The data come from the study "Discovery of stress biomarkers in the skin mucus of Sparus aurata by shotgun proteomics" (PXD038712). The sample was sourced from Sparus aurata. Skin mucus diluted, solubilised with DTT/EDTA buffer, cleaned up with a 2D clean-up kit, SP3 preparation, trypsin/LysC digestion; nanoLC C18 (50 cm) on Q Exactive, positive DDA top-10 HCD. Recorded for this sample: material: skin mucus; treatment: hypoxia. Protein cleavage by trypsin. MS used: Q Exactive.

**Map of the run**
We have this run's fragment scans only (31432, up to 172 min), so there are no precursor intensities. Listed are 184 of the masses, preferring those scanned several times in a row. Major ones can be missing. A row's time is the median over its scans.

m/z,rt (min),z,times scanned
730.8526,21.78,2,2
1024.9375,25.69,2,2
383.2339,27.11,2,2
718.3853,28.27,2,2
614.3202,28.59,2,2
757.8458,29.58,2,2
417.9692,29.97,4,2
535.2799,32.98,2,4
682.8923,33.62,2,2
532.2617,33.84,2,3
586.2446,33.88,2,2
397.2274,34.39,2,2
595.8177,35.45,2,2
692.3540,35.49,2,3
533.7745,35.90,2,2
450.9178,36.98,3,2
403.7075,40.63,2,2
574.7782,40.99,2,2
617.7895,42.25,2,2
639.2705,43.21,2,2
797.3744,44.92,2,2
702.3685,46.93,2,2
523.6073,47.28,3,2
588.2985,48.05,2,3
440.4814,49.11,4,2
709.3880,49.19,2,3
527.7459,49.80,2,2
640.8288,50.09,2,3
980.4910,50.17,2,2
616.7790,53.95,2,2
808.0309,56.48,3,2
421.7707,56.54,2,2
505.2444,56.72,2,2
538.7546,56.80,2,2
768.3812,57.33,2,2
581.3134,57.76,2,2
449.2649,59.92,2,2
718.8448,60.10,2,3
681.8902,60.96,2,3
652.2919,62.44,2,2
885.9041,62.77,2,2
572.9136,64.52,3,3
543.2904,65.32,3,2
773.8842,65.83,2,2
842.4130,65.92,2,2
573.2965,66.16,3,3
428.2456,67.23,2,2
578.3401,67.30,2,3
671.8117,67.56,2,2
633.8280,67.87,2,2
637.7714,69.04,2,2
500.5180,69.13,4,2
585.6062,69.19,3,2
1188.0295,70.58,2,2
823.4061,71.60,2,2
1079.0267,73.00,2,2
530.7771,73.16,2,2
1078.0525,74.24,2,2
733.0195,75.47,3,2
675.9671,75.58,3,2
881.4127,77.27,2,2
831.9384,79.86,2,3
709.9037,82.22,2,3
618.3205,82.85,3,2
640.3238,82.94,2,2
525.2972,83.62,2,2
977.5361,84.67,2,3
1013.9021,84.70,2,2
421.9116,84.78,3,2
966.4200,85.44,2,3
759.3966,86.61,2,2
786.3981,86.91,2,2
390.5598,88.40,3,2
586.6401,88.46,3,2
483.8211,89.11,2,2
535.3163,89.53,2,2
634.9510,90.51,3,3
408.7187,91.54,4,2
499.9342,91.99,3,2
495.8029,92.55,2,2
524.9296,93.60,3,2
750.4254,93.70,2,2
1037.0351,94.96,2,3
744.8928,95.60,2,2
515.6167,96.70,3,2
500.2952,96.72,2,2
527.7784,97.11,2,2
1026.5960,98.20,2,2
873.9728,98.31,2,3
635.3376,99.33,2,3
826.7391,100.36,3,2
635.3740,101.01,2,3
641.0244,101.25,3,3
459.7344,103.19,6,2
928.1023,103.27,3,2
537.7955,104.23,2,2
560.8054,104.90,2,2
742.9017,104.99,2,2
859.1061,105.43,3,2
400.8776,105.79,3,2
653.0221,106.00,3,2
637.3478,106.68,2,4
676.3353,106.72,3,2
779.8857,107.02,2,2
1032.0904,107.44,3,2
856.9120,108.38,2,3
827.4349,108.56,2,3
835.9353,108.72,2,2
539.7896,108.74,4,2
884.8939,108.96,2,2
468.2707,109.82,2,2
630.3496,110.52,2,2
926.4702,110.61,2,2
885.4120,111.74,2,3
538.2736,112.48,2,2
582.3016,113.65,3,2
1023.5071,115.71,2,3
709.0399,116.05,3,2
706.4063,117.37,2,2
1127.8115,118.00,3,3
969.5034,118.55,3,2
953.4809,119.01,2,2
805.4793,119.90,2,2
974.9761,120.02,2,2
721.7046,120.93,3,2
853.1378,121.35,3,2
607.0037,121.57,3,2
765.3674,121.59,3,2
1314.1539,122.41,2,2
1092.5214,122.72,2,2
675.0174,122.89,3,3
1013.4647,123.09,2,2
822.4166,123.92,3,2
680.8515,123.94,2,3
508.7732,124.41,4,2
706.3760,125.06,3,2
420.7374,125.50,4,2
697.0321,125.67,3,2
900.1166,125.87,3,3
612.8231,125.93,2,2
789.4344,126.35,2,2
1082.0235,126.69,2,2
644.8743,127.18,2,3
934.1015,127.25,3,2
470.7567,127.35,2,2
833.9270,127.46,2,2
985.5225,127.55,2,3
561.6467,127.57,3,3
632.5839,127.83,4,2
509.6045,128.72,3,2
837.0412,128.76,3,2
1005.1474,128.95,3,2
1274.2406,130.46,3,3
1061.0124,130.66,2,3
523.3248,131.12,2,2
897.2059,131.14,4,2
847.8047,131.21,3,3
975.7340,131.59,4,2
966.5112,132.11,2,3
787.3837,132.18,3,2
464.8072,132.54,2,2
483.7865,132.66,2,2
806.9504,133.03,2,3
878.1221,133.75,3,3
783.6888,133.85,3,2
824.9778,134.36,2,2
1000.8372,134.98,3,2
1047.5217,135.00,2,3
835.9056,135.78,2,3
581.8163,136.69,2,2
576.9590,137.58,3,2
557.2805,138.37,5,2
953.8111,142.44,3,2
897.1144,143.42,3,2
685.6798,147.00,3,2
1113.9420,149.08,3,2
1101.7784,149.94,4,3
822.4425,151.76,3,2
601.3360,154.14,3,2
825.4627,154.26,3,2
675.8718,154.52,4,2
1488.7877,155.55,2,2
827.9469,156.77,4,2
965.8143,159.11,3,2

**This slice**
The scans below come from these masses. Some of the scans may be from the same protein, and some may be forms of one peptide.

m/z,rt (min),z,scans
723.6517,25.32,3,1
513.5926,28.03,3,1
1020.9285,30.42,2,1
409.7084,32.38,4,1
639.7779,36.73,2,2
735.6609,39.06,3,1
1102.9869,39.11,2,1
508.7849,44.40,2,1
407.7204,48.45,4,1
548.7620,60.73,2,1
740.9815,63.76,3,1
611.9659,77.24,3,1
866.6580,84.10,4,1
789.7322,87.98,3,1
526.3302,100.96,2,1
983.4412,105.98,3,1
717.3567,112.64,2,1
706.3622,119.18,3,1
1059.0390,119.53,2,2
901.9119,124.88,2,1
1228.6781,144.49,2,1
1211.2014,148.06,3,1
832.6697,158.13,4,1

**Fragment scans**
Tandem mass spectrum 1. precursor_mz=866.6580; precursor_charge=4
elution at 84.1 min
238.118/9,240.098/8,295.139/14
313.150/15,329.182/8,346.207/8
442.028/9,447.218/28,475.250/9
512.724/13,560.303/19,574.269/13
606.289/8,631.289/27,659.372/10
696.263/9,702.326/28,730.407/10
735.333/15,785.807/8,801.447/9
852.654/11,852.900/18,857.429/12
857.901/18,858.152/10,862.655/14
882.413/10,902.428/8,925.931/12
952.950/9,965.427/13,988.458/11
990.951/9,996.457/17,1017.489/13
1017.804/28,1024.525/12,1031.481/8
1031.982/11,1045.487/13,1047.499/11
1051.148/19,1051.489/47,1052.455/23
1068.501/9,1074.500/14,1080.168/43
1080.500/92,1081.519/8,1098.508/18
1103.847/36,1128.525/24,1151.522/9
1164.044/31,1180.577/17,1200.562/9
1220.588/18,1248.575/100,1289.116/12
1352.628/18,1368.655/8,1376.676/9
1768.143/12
Assignments: 346.207 = y3 | 475.250 = y4 | 606.289 = y5 | 735.333 = y6 | 965.427 = y8 | 1052.455 = y9 | 1151.522 = y10 | 1248.575 = y11 | 1376.676 = y12 | 882.413 = y15²⁺ | 925.931 = y16²⁺ | 1128.525 = y19²⁺ | 1164.044 = y20²⁺ | 1220.588 = y21²⁺ | 1289.116 = y22²⁺ | 988.458 = y26³⁺ | 1051.148 = y28³⁺ | 1080.168 = y29³⁺ | 1103.847 = y30³⁺ | 313.150 = b4 | 512.724 = b11²⁺ | 329.182 = y3-NH3 | 295.139 = b4-H2O | 1051.489 = y28³⁺+i | 1080.500 = y29³⁺+i
Assignment: GPASTSNNASHIAYLESHSYKPVSTEEMEQAK
Confidence: 99%
Also possible: none

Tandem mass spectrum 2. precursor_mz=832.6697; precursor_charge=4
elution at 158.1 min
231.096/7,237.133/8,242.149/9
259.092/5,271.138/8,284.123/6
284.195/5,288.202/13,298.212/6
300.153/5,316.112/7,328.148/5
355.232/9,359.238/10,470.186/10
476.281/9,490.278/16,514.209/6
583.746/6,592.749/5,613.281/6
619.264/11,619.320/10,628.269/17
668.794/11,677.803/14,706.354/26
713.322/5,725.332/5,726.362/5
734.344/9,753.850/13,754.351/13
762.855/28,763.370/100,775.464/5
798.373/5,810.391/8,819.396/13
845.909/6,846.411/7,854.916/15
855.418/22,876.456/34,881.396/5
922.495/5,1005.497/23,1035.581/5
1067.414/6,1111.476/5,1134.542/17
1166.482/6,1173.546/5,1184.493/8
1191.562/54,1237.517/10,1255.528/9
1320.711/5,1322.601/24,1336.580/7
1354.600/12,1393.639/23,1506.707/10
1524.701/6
Assignments: 288.202 = y2 | 359.238 = y3 | 490.278 = y4 | 619.320 = y5 | 706.354 = y6 | 763.370 = y7 | 876.456 = y8 | 1005.497 = y9 | 1134.542 = y10 | 1191.562 = y11 | 1322.601 = y12 | 1393.639 = y13 | 231.096 = b2 | 1184.493 = b12 | 592.749 = b12²⁺ | 1255.528 = b13 | 628.269 = b13²⁺ | 1354.600 = b14 | 677.803 = b14²⁺ | 734.344 = b15²⁺ | 1524.701 = b16 | 762.855 = b16²⁺ | 819.396 = b17²⁺ | 854.916 = b18²⁺ | 1173.546 = y11-H2O | 284.123 = b3-H2O | 470.186 = b5-H2O | 1067.414 = b11-H2O | 1166.482 = b12-H2O | 583.746 = b12-H2O²⁺ | 1237.517 = b13-H2O | 619.264 = b13-H2O²⁺ | 1336.580 = b14-H2O | 668.794 = b14-H2O²⁺ | 753.850 = b16-H2O²⁺ | 810.391 = b17-H2O²⁺ | 845.909 = b18-H2O²⁺ | 242.149 = int. GIA | 259.092 = int. EE | 284.195 = int. AVL | 298.212 = int. IAL | 300.153 = int. EIG | 316.112 = int. GEE | 355.232 = int. LGIA | 754.351 = b16-H2O²⁺+i | 846.411 = b18-H2O²⁺+i | 855.418 = b18²⁺+i
Assignment: ETAADMGSHQGVAVLGIALIAMGEEIGSEMALR
Confidence: 90%
Also possible: none

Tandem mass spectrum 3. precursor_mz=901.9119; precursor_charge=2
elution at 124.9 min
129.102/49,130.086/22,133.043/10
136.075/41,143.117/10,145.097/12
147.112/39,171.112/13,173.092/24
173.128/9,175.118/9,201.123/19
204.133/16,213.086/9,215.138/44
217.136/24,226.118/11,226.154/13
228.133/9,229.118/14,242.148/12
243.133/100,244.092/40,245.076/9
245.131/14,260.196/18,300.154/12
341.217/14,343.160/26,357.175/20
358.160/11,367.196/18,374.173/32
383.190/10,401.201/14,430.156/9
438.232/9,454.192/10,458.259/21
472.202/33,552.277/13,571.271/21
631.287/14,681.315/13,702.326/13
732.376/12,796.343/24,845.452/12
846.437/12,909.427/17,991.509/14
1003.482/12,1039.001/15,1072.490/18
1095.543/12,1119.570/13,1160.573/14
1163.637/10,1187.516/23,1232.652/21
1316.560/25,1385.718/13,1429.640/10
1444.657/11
Assignments: 147.112 = y1 | 204.133 = y2 | 367.196 = y3 | 438.232 = y4 | 552.277 = y5 | 681.315 = y6 | 796.343 = y7 | 909.427 = y8 | 1072.490 = y9 | 1187.516 = y10 | 1316.560 = y11 | 1429.640 = y12 | 243.133 = b2 | 374.173 = b3 | 129.102 = y1-H2O | 130.086 = y1-NH3 | 215.138 = a2 | 358.160 = int. LED | 430.156 = int. DENA | 472.202 = int. IDEN | 136.075 = imm. Y
Assignment: LEMLEDYIDENAYGK
Confidence: 99%
Also possible: none

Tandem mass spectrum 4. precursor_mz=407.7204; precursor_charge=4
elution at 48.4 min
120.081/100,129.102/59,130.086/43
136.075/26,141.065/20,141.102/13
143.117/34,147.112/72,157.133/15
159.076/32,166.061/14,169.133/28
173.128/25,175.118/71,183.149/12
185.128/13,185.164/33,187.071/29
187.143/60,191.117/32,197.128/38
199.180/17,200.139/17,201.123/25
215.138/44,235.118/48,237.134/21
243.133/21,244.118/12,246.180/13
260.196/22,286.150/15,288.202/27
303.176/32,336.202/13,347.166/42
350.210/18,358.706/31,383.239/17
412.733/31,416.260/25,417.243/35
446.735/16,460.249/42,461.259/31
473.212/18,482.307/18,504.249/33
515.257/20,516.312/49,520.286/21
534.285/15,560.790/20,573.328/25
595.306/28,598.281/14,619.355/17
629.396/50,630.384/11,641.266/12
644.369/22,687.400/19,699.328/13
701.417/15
Assignments: 147.112 = y1 | 260.196 = y2 | 187.143 = y3²⁺ | 687.400 = y6 | 412.733 = y7²⁺ | 461.259 = y8²⁺ | 129.102 = y1-H2O | 130.086 = y1-NH3
Assignment: NPHSLASPHNAELLK
Confidence: 90%
Also possible: none

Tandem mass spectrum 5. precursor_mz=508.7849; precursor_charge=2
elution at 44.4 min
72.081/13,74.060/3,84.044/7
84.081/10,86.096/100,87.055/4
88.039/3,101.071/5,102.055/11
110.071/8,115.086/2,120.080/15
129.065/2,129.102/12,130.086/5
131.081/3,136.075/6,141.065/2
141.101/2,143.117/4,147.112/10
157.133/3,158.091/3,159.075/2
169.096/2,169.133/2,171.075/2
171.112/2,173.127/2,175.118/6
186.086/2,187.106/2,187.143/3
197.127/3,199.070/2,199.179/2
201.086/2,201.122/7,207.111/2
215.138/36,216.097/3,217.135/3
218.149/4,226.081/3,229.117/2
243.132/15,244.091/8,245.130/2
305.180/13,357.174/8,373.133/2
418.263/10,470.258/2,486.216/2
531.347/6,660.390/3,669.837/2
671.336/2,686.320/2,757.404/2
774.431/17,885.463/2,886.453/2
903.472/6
Assignments: 147.112 = y1 | 218.149 = y2 | 305.180 = y3 | 418.263 = y4 | 531.347 = y5 | 660.390 = y6 | 774.431 = y7 | 903.472 = y8 | 243.132 = b2 | 357.174 = b3 | 486.216 = b4 | 129.102 = y1-H2O | 130.086 = y1-NH3 | 201.122 = y2-NH3 | 757.404 = y7-NH3 | 885.463 = y8-H2O | 886.453 = y8-NH3 | 215.138 = a2 | 131.081 = int. SA-CO | 141.065 = int. SA-H2O | 159.075 = int. SA | 216.097 = int. EN-CO | 226.081 = int. EN-H2O | 244.091 = int. EN | 373.133 = int. ENE | 470.258 = int. NEIL | 84.044 = imm. E-H2O | 84.081 = imm. K-NH3 | 86.096 = imm. L/I | 87.055 = imm. N | 102.055 = imm. E
Assignment: LENEILSAK
Confidence: 99%
Also possible: none

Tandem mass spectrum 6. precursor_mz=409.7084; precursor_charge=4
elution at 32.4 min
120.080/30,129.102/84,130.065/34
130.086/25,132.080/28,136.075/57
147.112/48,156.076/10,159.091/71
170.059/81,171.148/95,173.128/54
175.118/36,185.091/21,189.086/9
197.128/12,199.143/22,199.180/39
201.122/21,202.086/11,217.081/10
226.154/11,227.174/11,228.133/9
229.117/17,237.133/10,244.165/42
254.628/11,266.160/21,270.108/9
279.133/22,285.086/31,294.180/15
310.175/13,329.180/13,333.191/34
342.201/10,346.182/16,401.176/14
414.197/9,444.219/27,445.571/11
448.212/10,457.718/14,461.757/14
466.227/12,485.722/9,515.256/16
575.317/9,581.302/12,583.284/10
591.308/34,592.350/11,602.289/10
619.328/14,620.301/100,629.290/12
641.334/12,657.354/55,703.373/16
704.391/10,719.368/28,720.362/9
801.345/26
Assignments: 147.112 = y1 | 244.165 = y2 | 657.354 = y7 | 329.180 = y7²⁺ | 461.757 = y9²⁺ | 619.328 = y12²⁺ | 445.571 = y13³⁺ | 129.102 = y1-H2O | 130.086 = y1-NH3 | 226.154 = y2-H2O | 159.091 = imm. W
Assignment: WDPSEVHKPGSTAPK
Confidence: 90%
Also possible: none

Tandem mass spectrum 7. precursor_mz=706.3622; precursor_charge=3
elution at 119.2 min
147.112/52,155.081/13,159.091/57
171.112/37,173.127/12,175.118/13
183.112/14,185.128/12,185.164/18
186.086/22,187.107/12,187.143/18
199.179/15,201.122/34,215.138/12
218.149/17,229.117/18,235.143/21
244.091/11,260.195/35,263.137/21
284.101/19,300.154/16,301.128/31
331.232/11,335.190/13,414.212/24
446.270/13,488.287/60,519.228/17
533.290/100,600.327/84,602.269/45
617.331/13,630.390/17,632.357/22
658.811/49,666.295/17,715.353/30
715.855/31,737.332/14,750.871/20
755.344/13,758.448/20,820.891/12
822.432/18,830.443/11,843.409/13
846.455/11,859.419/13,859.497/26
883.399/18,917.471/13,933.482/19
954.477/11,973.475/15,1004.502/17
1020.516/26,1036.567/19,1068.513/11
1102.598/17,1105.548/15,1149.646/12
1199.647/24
Assignments: 147.112 = y1 | 260.195 = y2 | 488.287 = y4 | 617.331 = y5 | 830.443 = y7 | 917.471 = y8 | 1004.502 = y9 | 1105.548 = y10 | 301.128 = b2 | 414.212 = b3 | 284.101 = b2-NH3 | 159.091 = imm. W
Assignment: WNLLQGQTATSSNVEPMLK
Confidence: 99%
Also possible: none
Probably co-isolated: EGAAHAFAQYNMDQFTLAK/3 at m/z 705.00, with 218.149 = y2 | 331.232 = y3 | 755.344 = b8 | 822.432 = y7 | 883.399 = b9

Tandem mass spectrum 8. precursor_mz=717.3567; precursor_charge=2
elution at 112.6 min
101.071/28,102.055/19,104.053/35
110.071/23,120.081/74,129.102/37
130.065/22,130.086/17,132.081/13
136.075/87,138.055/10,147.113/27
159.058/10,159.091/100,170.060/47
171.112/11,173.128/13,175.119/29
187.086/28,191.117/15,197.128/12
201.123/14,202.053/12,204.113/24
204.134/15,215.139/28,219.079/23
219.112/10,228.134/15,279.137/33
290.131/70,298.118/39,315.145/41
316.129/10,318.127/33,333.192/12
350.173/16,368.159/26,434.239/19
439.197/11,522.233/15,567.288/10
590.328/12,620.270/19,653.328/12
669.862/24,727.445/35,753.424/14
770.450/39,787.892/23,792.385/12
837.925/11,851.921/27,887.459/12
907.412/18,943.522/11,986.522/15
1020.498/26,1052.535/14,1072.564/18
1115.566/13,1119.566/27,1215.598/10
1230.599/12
Assignments: 147.113 = y1 | 333.192 = y2 | 434.239 = y3 | 590.328 = y5 | 792.385 = y7 | 907.412 = y8 | 1020.498 = y9 | 1119.566 = y10 | 315.145 = b2 | 129.102 = y1-H2O | 130.086 = y1-NH3 | 1230.599 = y11-NH3 | 298.118 = b2-NH3 | 101.071 = imm. Q | 159.091 = imm. W
Assignment: WQVLDSDGVTWK
Confidence: 99%
Also possible: none

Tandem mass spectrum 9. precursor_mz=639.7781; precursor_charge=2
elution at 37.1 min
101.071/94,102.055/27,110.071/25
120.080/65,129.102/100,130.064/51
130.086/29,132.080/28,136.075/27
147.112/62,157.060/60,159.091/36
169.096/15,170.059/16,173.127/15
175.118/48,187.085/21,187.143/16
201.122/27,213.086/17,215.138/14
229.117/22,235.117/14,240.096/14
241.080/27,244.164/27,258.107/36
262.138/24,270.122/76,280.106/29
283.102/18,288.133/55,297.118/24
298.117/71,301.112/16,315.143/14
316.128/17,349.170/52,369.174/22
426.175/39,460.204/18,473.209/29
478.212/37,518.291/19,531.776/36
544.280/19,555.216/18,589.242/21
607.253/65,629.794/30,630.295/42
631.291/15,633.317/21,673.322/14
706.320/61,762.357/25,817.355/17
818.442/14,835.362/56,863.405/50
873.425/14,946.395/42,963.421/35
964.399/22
Assignments: 147.112 = y1 | 262.138 = y2 | 349.170 = y3 | 478.212 = y4 | 607.253 = y5 | 706.320 = y6 | 835.362 = y7 | 963.421 = y8 | 316.128 = b2 | 129.102 = y1-H2O | 130.086 = y1-NH3 | 460.204 = y4-H2O | 589.242 = y5-H2O | 817.355 = y7-H2O | 946.395 = y8-NH3 | 473.209 = y8-H2O²⁺ | 298.117 = b2-H2O | 426.175 = b3-H2O | 555.216 = b4-H2O | 102.055 = a1 | 288.133 = a2 | 101.071 = imm. Q | 159.091 = imm. W
Assignment: EWQEVEESDK
Confidence: 99%
Also possible: none
Probably co-isolated: QGDITEDETIR/2 at m/z 638.80, with 175.118 = y1 | 301.112 = b3 | 518.291 = y4 | 633.317 = y5 | 762.357 = y6 | 863.405 = y7

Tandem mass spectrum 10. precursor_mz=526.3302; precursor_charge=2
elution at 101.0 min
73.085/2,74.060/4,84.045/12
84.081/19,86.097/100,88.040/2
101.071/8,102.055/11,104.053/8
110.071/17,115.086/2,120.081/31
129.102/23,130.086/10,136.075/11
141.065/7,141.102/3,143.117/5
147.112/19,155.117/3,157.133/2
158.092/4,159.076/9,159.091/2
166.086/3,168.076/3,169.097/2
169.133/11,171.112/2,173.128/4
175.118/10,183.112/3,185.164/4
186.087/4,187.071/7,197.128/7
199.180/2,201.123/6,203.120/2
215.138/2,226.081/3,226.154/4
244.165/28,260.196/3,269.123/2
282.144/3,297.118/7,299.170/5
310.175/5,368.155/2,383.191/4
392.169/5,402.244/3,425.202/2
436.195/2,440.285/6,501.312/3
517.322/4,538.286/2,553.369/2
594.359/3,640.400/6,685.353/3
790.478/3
Assignments: 147.112 = y1 | 244.165 = y2 | 440.285 = y4 | 553.369 = y5 | 640.400 = y6 | 186.087 = b2 | 299.170 = b3 | 129.102 = y1-H2O | 130.086 = y1-NH3 | 226.154 = y2-H2O | 168.076 = b2-H2O | 282.144 = b3-NH3 | 594.359 = b6-H2O | 790.478 = b8-H2O | 101.071 = a1 | 158.092 = a2 | 517.322 = prec-H2O²⁺ | 143.117 = int. GL-CO | 169.133 = int. PV-CO | 171.112 = int. GL | 173.128 = int. LS-CO | 183.112 = int. LS-H2O | 197.128 = int. PV | 201.123 = int. LS | 84.045 = imm. Q-NH3 | 84.081 = imm. K-NH3 | 86.097 = imm. L/I
Assignment: QGLLSLPVPK
Confidence: 99%
Also possible: none

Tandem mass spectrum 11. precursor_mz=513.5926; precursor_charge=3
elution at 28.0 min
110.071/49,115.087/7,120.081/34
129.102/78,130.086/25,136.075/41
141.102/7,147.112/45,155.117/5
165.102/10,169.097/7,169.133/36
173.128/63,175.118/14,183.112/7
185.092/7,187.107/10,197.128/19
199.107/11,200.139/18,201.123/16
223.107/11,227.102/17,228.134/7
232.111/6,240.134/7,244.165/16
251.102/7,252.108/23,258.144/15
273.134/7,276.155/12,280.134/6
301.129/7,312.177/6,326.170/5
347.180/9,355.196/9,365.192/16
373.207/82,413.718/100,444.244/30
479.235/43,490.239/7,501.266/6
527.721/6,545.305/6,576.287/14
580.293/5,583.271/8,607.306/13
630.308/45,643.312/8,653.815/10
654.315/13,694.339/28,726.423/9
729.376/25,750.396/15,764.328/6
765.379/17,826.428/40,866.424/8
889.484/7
Assignments: 147.112 = y1 | 276.155 = y2 | 373.207 = y3 | 187.107 = y3²⁺ | 444.244 = y4 | 607.306 = y5 | 694.339 = y6 | 765.379 = y7 | 866.424 = y8 | 228.134 = b2 | 365.192 = b3 | 479.235 = b4 | 576.287 = b5 | 129.102 = y1-H2O | 130.086 = y1-NH3 | 258.144 = y2-H2O | 355.196 = y3-H2O | 347.180 = b3-H2O | 280.134 = b5-NH3²⁺ | 200.139 = a2 | 110.071 = imm. H | 136.075 = imm. Y
Assignment: NLHNPPTASYAPEK
Confidence: 99%
Also possible: none
Probably co-isolated: SLPVEEQPK/2 at m/z 513.78, with 201.123 = b2 | 244.165 = y2 | 501.266 = y4 | 630.308 = y5 | 729.376 = y6 | 826.428 = y7

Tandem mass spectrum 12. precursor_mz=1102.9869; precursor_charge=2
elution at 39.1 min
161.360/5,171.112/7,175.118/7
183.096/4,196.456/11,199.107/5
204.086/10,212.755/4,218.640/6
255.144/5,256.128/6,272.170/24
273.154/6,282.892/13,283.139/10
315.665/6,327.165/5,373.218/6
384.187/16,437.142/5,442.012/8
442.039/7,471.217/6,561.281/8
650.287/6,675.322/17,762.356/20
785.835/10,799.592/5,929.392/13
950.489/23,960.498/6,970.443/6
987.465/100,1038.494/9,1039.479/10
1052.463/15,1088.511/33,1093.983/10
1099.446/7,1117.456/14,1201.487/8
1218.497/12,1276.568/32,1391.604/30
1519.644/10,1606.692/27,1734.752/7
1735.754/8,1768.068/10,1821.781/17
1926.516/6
Assignments: 175.118 = y1 | 272.170 = y2 | 373.218 = y3 | 561.281 = y5 | 675.322 = y7 | 762.356 = y8 | 987.465 = y10 | 1088.511 = y11 | 1276.568 = y13 | 1391.604 = y14 | 1519.644 = y15 | 1606.692 = y16 | 1734.752 = y17 | 1821.781 = y18 | 1052.463 = y21²⁺ | 199.107 = b2 | 256.128 = b3 | 384.187 = b4 | 471.217 = b5 | 929.392 = b9 | 1117.456 = b11 | 1218.497 = b12 | 255.144 = y2-NH3 | 970.443 = y10-NH3 | 1099.446 = b11-H2O | 1201.487 = b12-NH3 | 171.112 = a2 | 1093.983 = prec-H2O²⁺ | 283.139 = int. PGQ | 327.165 = int. TPQ | 1735.754 = y17+i
Assignment: TPGQSQSQDGMTPQSGGGMTPR
Confidence: 99%
Also possible: none

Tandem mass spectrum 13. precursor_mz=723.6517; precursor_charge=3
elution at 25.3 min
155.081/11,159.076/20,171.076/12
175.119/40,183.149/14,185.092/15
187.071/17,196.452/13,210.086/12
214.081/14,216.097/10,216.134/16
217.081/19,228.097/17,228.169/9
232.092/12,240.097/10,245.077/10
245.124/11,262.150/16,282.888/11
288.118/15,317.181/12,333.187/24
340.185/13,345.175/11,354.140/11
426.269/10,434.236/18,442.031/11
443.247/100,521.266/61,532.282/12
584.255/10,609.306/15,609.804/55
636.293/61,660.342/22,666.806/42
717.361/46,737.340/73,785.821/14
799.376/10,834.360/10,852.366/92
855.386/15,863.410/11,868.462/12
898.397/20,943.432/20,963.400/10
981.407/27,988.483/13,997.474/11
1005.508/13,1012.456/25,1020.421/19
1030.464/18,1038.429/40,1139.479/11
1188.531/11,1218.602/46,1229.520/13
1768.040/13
Assignments: 175.119 = y1 | 262.150 = y2 | 333.187 = y3 | 434.236 = y4 | 521.266 = y5 | 636.293 = y6 | 737.340 = y7 | 852.366 = y8 | 981.407 = y9 | 1038.429 = y10 | 1139.479 = y11 | 216.134 = b2 | 426.269 = b4 | 799.376 = b7 | 943.432 = b9 | 1030.464 = b10 | 1188.531 = b12 | 245.124 = y2-NH3 | 834.360 = y8-H2O | 963.400 = y9-H2O | 1020.421 = y10-H2O | 1012.456 = b10-H2O | 159.076 = int. TG | 185.092 = int. SP | 187.071 = int. GE | 214.081 = int. SGS-H2O | 217.081 = int. DT | 232.092 = int. SGS | 245.077 = int. ED | 288.118 = int. TGE | 340.185 = int. PLE | 584.255 = int. PLEED
Assignment: KSPLEEDSGSTGEDTDSTASR
Confidence: 99%
Also possible: none

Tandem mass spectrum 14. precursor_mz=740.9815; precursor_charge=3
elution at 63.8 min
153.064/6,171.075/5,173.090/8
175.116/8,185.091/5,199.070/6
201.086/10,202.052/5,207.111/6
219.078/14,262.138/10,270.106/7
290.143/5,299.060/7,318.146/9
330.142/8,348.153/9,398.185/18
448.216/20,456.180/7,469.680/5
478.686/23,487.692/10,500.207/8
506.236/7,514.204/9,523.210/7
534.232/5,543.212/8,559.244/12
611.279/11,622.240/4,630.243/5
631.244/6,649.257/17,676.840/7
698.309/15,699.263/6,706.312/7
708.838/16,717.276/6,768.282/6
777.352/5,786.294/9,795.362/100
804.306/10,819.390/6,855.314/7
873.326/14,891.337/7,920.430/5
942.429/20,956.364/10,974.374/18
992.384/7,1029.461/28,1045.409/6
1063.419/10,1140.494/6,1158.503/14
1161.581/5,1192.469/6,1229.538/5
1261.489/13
Assignments: 262.138 = y2 | 448.216 = y3 | 611.279 = y4 | 698.309 = y5 | 795.362 = y6 | 398.185 = y6²⁺ | 942.429 = y7 | 1029.461 = y8 | 1158.503 = y9 | 1229.538 = y10 | 456.180 = b5 | 543.212 = b6 | 630.243 = b7 | 717.276 = b8 | 804.306 = b9 | 891.337 = b10 | 992.384 = b11 | 1063.419 = b12 | 1192.469 = b13 | 777.352 = y6-H2O | 1140.494 = y9-H2O | 699.263 = b8-H2O | 786.294 = b9-H2O | 873.326 = b10-H2O | 974.374 = b11-H2O | 487.692 = b11-H2O²⁺ | 1045.409 = b12-H2O | 523.210 = b12-H2O²⁺ | 1261.489 = b14-H2O | 631.244 = b14-H2O²⁺ | 173.090 = int. TA | 185.091 = int. PS | 201.086 = int. AE | 330.142 = int. PSY-H2O | 348.153 = int. PSY | 534.232 = int. PSYW | 649.257 = int. PSYWD
Assignment: SGSSHSSSSSTAESFPSYWDK
Confidence: 99%
Also possible: none

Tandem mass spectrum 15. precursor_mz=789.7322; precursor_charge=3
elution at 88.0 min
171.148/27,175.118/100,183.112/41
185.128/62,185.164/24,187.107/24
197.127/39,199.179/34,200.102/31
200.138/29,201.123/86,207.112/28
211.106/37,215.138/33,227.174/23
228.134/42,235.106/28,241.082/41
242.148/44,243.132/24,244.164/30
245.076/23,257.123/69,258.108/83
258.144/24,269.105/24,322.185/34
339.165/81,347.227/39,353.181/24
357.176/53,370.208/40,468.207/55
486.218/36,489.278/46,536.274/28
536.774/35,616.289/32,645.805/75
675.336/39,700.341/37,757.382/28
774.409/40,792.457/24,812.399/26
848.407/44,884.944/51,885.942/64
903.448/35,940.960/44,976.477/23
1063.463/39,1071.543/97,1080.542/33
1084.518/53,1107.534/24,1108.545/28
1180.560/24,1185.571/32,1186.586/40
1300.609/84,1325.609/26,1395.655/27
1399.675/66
Assignments: 175.118 = y1 | 489.278 = y4 | 675.336 = y6 | 774.409 = y7 | 903.448 = y8 | 1071.543 = y10 | 536.274 = y10²⁺ | 1185.571 = y11 | 1300.609 = y12 | 1399.675 = y13 | 700.341 = y13²⁺ | 884.944 = y17²⁺ | 357.176 = b3 | 486.218 = b4 | 757.382 = y7-NH3 | 812.399 = y15-NH3²⁺ | 211.106 = b2-H2O | 339.165 = b3-H2O | 468.207 = b4-H2O | 201.123 = a2 | 242.148 = int. LGA | 257.123 = int. GAQ | 370.208 = int. LGAQ | 536.774 = y10²⁺+i
Assignment: EVQELGAQIVDNPAEVADKADR
Confidence: 99%
Also possible: none

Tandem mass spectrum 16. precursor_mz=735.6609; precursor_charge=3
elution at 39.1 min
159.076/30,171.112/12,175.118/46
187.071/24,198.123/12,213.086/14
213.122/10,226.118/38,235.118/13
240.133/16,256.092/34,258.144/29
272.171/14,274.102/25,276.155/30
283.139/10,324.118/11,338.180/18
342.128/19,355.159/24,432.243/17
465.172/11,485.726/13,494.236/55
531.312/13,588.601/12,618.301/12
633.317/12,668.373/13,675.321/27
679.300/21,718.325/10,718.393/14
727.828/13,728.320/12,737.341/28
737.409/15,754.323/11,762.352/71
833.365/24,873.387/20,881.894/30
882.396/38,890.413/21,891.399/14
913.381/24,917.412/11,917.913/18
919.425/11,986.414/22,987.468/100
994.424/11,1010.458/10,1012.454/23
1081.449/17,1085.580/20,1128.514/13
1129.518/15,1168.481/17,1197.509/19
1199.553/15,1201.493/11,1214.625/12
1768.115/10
Same neutral mass as scan 12, at another charge and at about the same time. Recurring here: scan 12's y1, y2, y7, y8 and y10.
Assignments: 175.118 = y1 | 272.171 = y2 | 618.301 = y6 | 675.321 = y7 | 762.352 = y8 | 890.413 = y9 | 987.468 = y10 | 494.236 = y10²⁺ | 986.414 = b10 | 873.387 = y9-NH3 | 485.726 = y10-NH3²⁺ | 171.112 = a2 | 283.139 = int. PGQ
Assignment: TPGQSQSQDGMTPQSGGGMTPR
Confidence: 90%
Also possible: none

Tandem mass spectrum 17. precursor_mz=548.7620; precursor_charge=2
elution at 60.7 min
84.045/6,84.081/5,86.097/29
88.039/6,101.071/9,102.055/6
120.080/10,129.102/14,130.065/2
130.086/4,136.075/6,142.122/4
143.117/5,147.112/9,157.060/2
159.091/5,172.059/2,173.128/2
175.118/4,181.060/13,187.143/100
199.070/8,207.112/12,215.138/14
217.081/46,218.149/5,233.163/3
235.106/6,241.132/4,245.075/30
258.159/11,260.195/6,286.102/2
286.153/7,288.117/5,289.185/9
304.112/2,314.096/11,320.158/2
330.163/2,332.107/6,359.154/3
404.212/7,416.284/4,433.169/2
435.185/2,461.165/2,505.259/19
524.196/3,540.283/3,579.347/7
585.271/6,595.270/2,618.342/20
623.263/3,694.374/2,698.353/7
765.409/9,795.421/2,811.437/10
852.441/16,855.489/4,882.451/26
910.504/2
Assignments: 147.112 = y1 | 218.149 = y2 | 289.185 = y3 | 404.212 = y4 | 505.259 = y5 | 618.342 = y6 | 765.409 = y7 | 852.441 = y8 | 245.075 = b2 | 332.107 = b3 | 129.102 = y1-H2O | 130.086 = y1-NH3 | 314.096 = b3-H2O | 461.165 = b4-H2O | 88.039 = a1 | 217.081 = a2 | 304.112 = a3 | 207.112 = int. SF-CO | 235.106 = int. SF | 288.117 = int. TDA | 330.163 = int. ITD | 359.154 = int. TDAA | 84.045 = imm. E-H2O | 84.081 = imm. K-NH3 | 86.097 = imm. L/I | 102.055 = imm. E | 120.080 = imm. F
Assignment: DESFITDAAK
Confidence: 99%
Also possible: none
Probably co-isolated: TISTDYGVLK/2 at m/z 548.80, with 215.138 = b2 | 260.195 = y2 | 416.284 = y4 | 579.347 = y5 | 694.374 = y6 | 795.421 = y7 | 882.451 = y8

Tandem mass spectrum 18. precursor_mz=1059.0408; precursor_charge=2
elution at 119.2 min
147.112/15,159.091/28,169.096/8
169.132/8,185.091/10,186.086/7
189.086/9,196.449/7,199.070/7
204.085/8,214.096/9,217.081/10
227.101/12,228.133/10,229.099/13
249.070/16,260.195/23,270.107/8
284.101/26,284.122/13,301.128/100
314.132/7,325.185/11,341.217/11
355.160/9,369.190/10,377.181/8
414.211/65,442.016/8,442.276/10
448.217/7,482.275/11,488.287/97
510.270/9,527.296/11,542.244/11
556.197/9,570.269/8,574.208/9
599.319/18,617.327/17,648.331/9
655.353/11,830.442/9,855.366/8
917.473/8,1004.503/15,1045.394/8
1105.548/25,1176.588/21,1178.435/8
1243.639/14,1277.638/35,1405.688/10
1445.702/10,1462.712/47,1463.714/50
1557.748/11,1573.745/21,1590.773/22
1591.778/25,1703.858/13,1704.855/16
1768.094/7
Same neutral mass as scan 7, at another charge and at about the same time. Recurring here: scan 7's y1, y2, y4, y5, y7, y8, y9 and y10.
Assignments: 147.112 = y1 | 260.195 = y2 | 488.287 = y4 | 617.327 = y5 | 830.442 = y7 | 917.473 = y8 | 1004.503 = y9 | 1105.548 = y10 | 1176.588 = y11 | 1277.638 = y12 | 1405.688 = y13 | 1462.712 = y14 | 1590.773 = y15 | 1703.858 = y16 | 301.128 = b2 | 414.211 = b3 | 527.296 = b4 | 655.353 = b5 | 599.319 = y5-H2O | 1445.702 = y14-NH3 | 1573.745 = y15-NH3 | 284.101 = b2-NH3 | 510.270 = b4-NH3 | 186.086 = int. QG | 189.086 = int. TS | 227.101 = int. EP | 228.133 = int. NL | 229.099 = int. PM | 341.217 = int. NLL | 159.091 = imm. W | 1463.714 = y14+i | 1591.778 = y15+i | 1704.855 = y16+i
Assignment: WNLLQGQTATSSNVEPMLK
Confidence: 99%
Also possible: none

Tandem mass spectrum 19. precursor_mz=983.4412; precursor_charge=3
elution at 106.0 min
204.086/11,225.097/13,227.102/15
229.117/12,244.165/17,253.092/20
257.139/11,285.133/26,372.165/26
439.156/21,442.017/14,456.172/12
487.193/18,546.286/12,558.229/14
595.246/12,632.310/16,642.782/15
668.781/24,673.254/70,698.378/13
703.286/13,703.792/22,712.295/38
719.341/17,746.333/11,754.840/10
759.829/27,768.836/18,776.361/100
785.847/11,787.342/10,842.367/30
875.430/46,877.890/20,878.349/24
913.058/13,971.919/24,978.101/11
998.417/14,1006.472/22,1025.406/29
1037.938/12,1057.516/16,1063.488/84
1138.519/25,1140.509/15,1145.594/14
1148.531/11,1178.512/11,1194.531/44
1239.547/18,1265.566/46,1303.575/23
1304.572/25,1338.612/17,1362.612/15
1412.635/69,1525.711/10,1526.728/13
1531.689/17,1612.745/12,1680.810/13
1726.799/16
Assignments: 632.310 = y6 | 719.341 = y7 | 776.361 = y8 | 875.430 = y9 | 1006.472 = y10 | 1063.488 = y11 | 1194.531 = y12 | 1265.566 = y13 | 1412.635 = y14 | 1525.711 = y15 | 1612.745 = y16 | 1726.799 = y17 | 1138.519 = y22²⁺ | 372.165 = b3 | 487.193 = b4 | 558.229 = b5 | 673.254 = b6 | 998.417 = b9 | 668.781 = b12²⁺ | 712.295 = b13²⁺ | 768.836 = b14²⁺ | 842.367 = b15²⁺ | 877.890 = b16²⁺ | 971.919 = b18²⁺ | 703.286 = b13-H2O²⁺ | 759.829 = b14-H2O²⁺ | 1178.512 = b23-H2O²⁺ | 225.097 = int. SH | 227.102 = int. PE | 229.117 = int. EV | 253.092 = int. HD | 439.156 = int. HDAD
Assignment: FSHDADPEVSHNSIFAMGMVGSGTNNAR
Confidence: 99%
Also possible: none

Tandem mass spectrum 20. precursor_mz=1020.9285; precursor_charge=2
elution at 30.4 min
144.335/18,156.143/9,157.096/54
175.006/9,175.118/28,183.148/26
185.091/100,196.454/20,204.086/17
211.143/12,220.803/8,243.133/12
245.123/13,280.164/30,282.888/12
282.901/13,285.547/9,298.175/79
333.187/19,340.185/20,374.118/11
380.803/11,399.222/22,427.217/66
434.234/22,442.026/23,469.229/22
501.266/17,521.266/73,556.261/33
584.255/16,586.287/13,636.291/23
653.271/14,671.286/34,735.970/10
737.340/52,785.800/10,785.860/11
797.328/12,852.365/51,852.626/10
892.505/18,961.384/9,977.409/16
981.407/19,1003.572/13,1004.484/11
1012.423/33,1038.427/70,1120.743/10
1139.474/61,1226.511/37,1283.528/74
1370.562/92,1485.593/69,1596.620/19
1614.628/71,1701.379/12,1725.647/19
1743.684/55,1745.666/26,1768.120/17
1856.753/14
Compared with scan 13, the neutral mass is about 128.09 Da lighter. The peaks in common include that scan's y4, y5, y6, y7, y8, y9, y10 and y11. Moved by the same mass: that scan's b4 to 298.175 (b3 here), b7 to 671.286 (b6 here).
Assignments: 175.118 = y1 | 333.187 = y3 | 434.234 = y4 | 521.266 = y5 | 636.291 = y6 | 737.340 = y7 | 852.365 = y8 | 981.407 = y9 | 1038.427 = y10 | 1139.474 = y11 | 1226.511 = y12 | 1283.528 = y13 | 1370.562 = y14 | 1485.593 = y15 | 1614.628 = y16 | 1743.684 = y17 | 1856.753 = y18 | 977.409 = y19²⁺ | 185.091 = b2 | 298.175 = b3 | 427.217 = b4 | 556.261 = b5 | 671.286 = b6 | 245.123 = y2-NH3 | 1596.620 = y16-H2O | 1725.647 = y17-H2O | 280.164 = b3-H2O | 653.271 = b6-H2O | 797.328 = b8-H2O | 157.096 = a2 | 399.222 = a4 | 183.148 = int. PL-CO | 211.143 = int. PL | 243.133 = int. LE | 340.185 = int. PLE | 374.118 = int. EED | 469.229 = int. PLEE | 584.255 = int. PLEED
Assignment: SPLEEDSGSTGEDTDSTASR
Confidence: 99%
Also possible: none

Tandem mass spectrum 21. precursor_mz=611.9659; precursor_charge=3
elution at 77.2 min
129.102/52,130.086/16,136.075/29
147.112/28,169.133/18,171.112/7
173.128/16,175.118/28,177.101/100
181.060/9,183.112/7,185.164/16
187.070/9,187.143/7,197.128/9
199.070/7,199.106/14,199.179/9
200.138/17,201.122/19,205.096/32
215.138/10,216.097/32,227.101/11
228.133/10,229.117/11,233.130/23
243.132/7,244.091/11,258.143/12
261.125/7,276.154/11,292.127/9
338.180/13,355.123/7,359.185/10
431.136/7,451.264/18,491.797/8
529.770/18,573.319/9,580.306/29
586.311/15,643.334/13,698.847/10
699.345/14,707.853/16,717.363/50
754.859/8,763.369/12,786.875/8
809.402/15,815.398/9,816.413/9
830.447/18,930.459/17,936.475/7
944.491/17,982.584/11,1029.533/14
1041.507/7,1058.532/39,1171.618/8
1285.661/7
Assignments: 175.118 = y1 | 338.180 = y2 | 451.264 = y3 | 580.306 = y4 | 717.363 = y5 | 359.185 = y5²⁺ | 830.447 = y6 | 944.491 = y7 | 1058.532 = y8 | 529.770 = y8²⁺ | 1171.618 = y9 | 586.311 = y9²⁺ | 1285.661 = y10 | 643.334 = y10²⁺ | 707.853 = y11²⁺ | 815.398 = y13²⁺ | 205.096 = b2 | 292.127 = b3 | 1041.507 = y8-NH3 | 698.847 = y11-H2O²⁺ | 763.369 = y12-NH3²⁺ | 177.101 = a2 | 200.138 = int. NI-CO | 215.138 = int. EI-CO | 216.097 = int. SQ | 228.133 = int. NI | 243.132 = int. EI | 244.091 = int. EN | 136.075 = imm. Y | 699.345 = y11-H2O²⁺+i
Assignment: GFSQENINNLHEIYR
Confidence: 99%
Also possible: none

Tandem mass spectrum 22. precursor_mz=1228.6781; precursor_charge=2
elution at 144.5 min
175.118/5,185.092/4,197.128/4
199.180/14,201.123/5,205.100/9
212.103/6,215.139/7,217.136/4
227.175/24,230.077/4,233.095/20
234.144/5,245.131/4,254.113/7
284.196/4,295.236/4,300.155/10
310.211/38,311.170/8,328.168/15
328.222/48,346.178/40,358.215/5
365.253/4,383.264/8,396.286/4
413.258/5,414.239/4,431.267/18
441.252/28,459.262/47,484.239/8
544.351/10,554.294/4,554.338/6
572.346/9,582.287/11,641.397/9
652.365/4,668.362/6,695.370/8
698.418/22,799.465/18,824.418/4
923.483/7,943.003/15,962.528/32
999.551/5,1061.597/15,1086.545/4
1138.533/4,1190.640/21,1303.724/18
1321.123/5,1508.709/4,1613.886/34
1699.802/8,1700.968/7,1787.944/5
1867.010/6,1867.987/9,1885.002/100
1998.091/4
Assignments: 641.397 = y6 | 698.418 = y7 | 799.465 = y8 | 962.528 = y9 | 1061.597 = y10 | 1190.640 = y11 | 1303.724 = y12 | 652.365 = y12²⁺ | 1613.886 = y15 | 1787.944 = y17 | 1885.002 = y18 | 943.003 = y18²⁺ | 1998.091 = y19 | 999.551 = y19²⁺ | 227.175 = b2 | 328.222 = b3 | 459.262 = b4 | 572.346 = b5 | 1867.987 = y18-NH3 | 310.211 = b3-H2O | 441.252 = b4-H2O | 554.338 = b5-H2O | 199.180 = a2 | 431.267 = a4 | 544.351 = a5 | 185.092 = int. PS | 197.128 = int. IT-H2O | 205.100 = int. TM-CO | 212.103 = int. PN | 215.139 = int. IT | 217.136 = int. ML-CO | 233.095 = int. TM | 245.131 = int. ML | 284.196 = int. GIL | 311.170 = int. PNV | 328.168 = int. ITM-H2O | 346.178 = int. ITM | 582.287 = int. PSSPNV
Assignment: IITMLPSSPNVIEVYTGPNGILK
Confidence: 99%
Also possible: none

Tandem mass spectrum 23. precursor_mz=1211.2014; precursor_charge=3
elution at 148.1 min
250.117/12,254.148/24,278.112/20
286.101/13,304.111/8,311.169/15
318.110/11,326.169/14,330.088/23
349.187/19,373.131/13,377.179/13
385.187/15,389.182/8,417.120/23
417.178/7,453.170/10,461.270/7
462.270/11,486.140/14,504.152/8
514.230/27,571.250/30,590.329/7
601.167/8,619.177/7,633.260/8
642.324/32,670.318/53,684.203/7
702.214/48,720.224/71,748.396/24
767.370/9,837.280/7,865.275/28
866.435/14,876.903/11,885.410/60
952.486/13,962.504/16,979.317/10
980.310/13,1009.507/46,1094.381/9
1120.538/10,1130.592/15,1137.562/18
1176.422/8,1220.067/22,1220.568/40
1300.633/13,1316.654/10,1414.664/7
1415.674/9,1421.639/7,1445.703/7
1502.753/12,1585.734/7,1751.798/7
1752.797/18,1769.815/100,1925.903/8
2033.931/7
Assignments: 349.187 = y3 | 462.270 = y4 | 590.329 = y5 | 748.396 = y7 | 952.486 = y9 | 1009.507 = y10 | 1137.562 = y11 | 1300.633 = y12 | 1414.664 = y13 | 1585.734 = y15 | 1769.815 = y17 | 885.410 = y17²⁺ | 1925.903 = y19 | 1220.067 = y24²⁺ | 330.088 = b2 | 417.120 = b3 | 504.152 = b4 | 619.177 = b5 | 720.224 = b6 | 1094.381 = b9 | 1120.538 = y11-NH3 | 1751.798 = y17-H2O | 1752.797 = y17-NH3 | 876.903 = y17-NH3²⁺ | 486.140 = b4-H2O | 601.167 = b5-H2O | 702.214 = b6-H2O | 865.275 = b7-H2O | 979.317 = b8-H2O | 980.310 = b8-NH3 | 1176.422 = b10-NH3 | 250.117 = int. YN-CO | 254.148 = int. VPG | 278.112 = int. YN | 286.101 = int. SDT-H2O | 304.111 = int. SDT | 311.169 = int. NPV | 318.110 = int. MEG | 385.187 = int. PGVM | 417.178 = int. GVME | 514.230 = int. PGVME | 571.250 = int. PGVMEG | 633.260 = int. PSGNNY | 1220.568 = y24²⁺+i | 1415.674 = y13+i
Assignment: C[Pyro-carbamidomethyl]WSSDTYNPVPGVMEGVPSGNNYQGGFGTQLMAK
Confidence: 75%
Also possible: none

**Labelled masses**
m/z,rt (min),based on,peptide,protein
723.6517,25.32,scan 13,KSPLEEDSGSTGEDTDSTASR,STIM1
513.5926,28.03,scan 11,NLHNPPTASYAPEK,AADAT
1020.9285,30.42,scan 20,SPLEEDSGSTGEDTDSTASR,STIM1
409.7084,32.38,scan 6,WDPSEVHKPGSTAPK,AADAT
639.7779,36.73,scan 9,EWQEVEESDK,PSMD2
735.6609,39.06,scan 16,TPGQSQSQDGMTPQSGGGMTPR,CDC5L
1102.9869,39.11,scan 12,TPGQSQSQDGMTPQSGGGMTPR,CDC5L
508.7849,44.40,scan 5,LENEILSAK,Intermediate filament protein ON3-like (A0A671YCQ4)
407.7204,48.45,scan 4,NPHSLASPHNAELLK,PARP12
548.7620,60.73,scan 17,DESFITDAAK,UCHL1
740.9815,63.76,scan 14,SGSSHSSSSSTAESFPSYWDK,PARP12
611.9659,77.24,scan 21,GFSQENINNLHEIYR,PARP12
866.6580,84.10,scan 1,GPASTSNNASHIAYLESHSYKPVSTEEMEQAK,CDC5L
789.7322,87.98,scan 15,EVQELGAQIVDNPAEVADKADR,HIBADH
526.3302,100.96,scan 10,QGLLSLPVPK,CDC5L
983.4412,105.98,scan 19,FSHDADPEVSHNSIFAMGMVGSGTNNAR,PSMD2
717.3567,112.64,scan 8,WQVLDSDGVTWK,PARP12
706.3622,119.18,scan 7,WNLLQGQTATSSNVEPMLK,Intermediate filament protein ON3-like (A0A671YCQ4)
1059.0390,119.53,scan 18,WNLLQGQTATSSNVEPMLK,Intermediate filament protein ON3-like (A0A671YCQ4)
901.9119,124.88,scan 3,LEMLEDYIDENAYGK,PSMD2
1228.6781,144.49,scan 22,IITMLPSSPNVIEVYTGPNGILK,HIBADH
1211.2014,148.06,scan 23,C[Pyro-carbamidomethyl]WSSDTYNPVPGVMEGVPSGNNYQGGFGTQLMAK (uncertain),"HIBADH, if the peptide is right"
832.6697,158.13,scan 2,ETAADMGSHQGVAVLGIALIAMGEEIGSEMALR,PSMD2

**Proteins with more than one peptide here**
- Scans 1, 10, 12 and 16: 3 peptides of Cell division cycle 5-like protein (CDC5L, A0A671VPG4). These scans cover residues 416-437, 482-491 and 609-640 of its 812 residues.
- Scans 2, 3, 9 and 19: 4 peptides of 26S proteasome non-ATPase regulatory subunit 2 (PSMD2, A0A671XJV0). These scans cover residues 165-174, 210-224, 639-671 and 711-738 of its 906 residues.
- Scans 4, 8, 14 and 21: 4 peptides of Poly (ADP-ribose) polymerase family, member 12a (PARP12, A0A671YKI1). These scans cover residues 111-125, 208-222, 303-314 and 492-512 of its 699 residues.
- Scans 5, 7 and 18: 2 peptides of Intermediate filament protein ON3-like (LOC115585627, A0A671YCQ4). These scans cover residues 103-121 and 297-305 of its 424 residues.
- Scans 6 and 11: 2 peptides of Kynurenine/alpha-aminoadipate aminotransferase, mitochondrial (AADAT, A0A671W152). These scans cover residues 93-106 and 176-190 of its 448 residues.
- Scans 13 and 20: 2 peptides of Stromal interaction molecule 1a (STIM1, A0A671Y6L4). These scans cover residues 762-782 of its 795 residues.
- Scans 15 and 22: 2 peptides of 3-hydroxyisobutyrate dehydrogenase (HIBADH, A0A671UV77). These scans cover residues 70-114 of its 330 residues. Scan 23 may belong here too.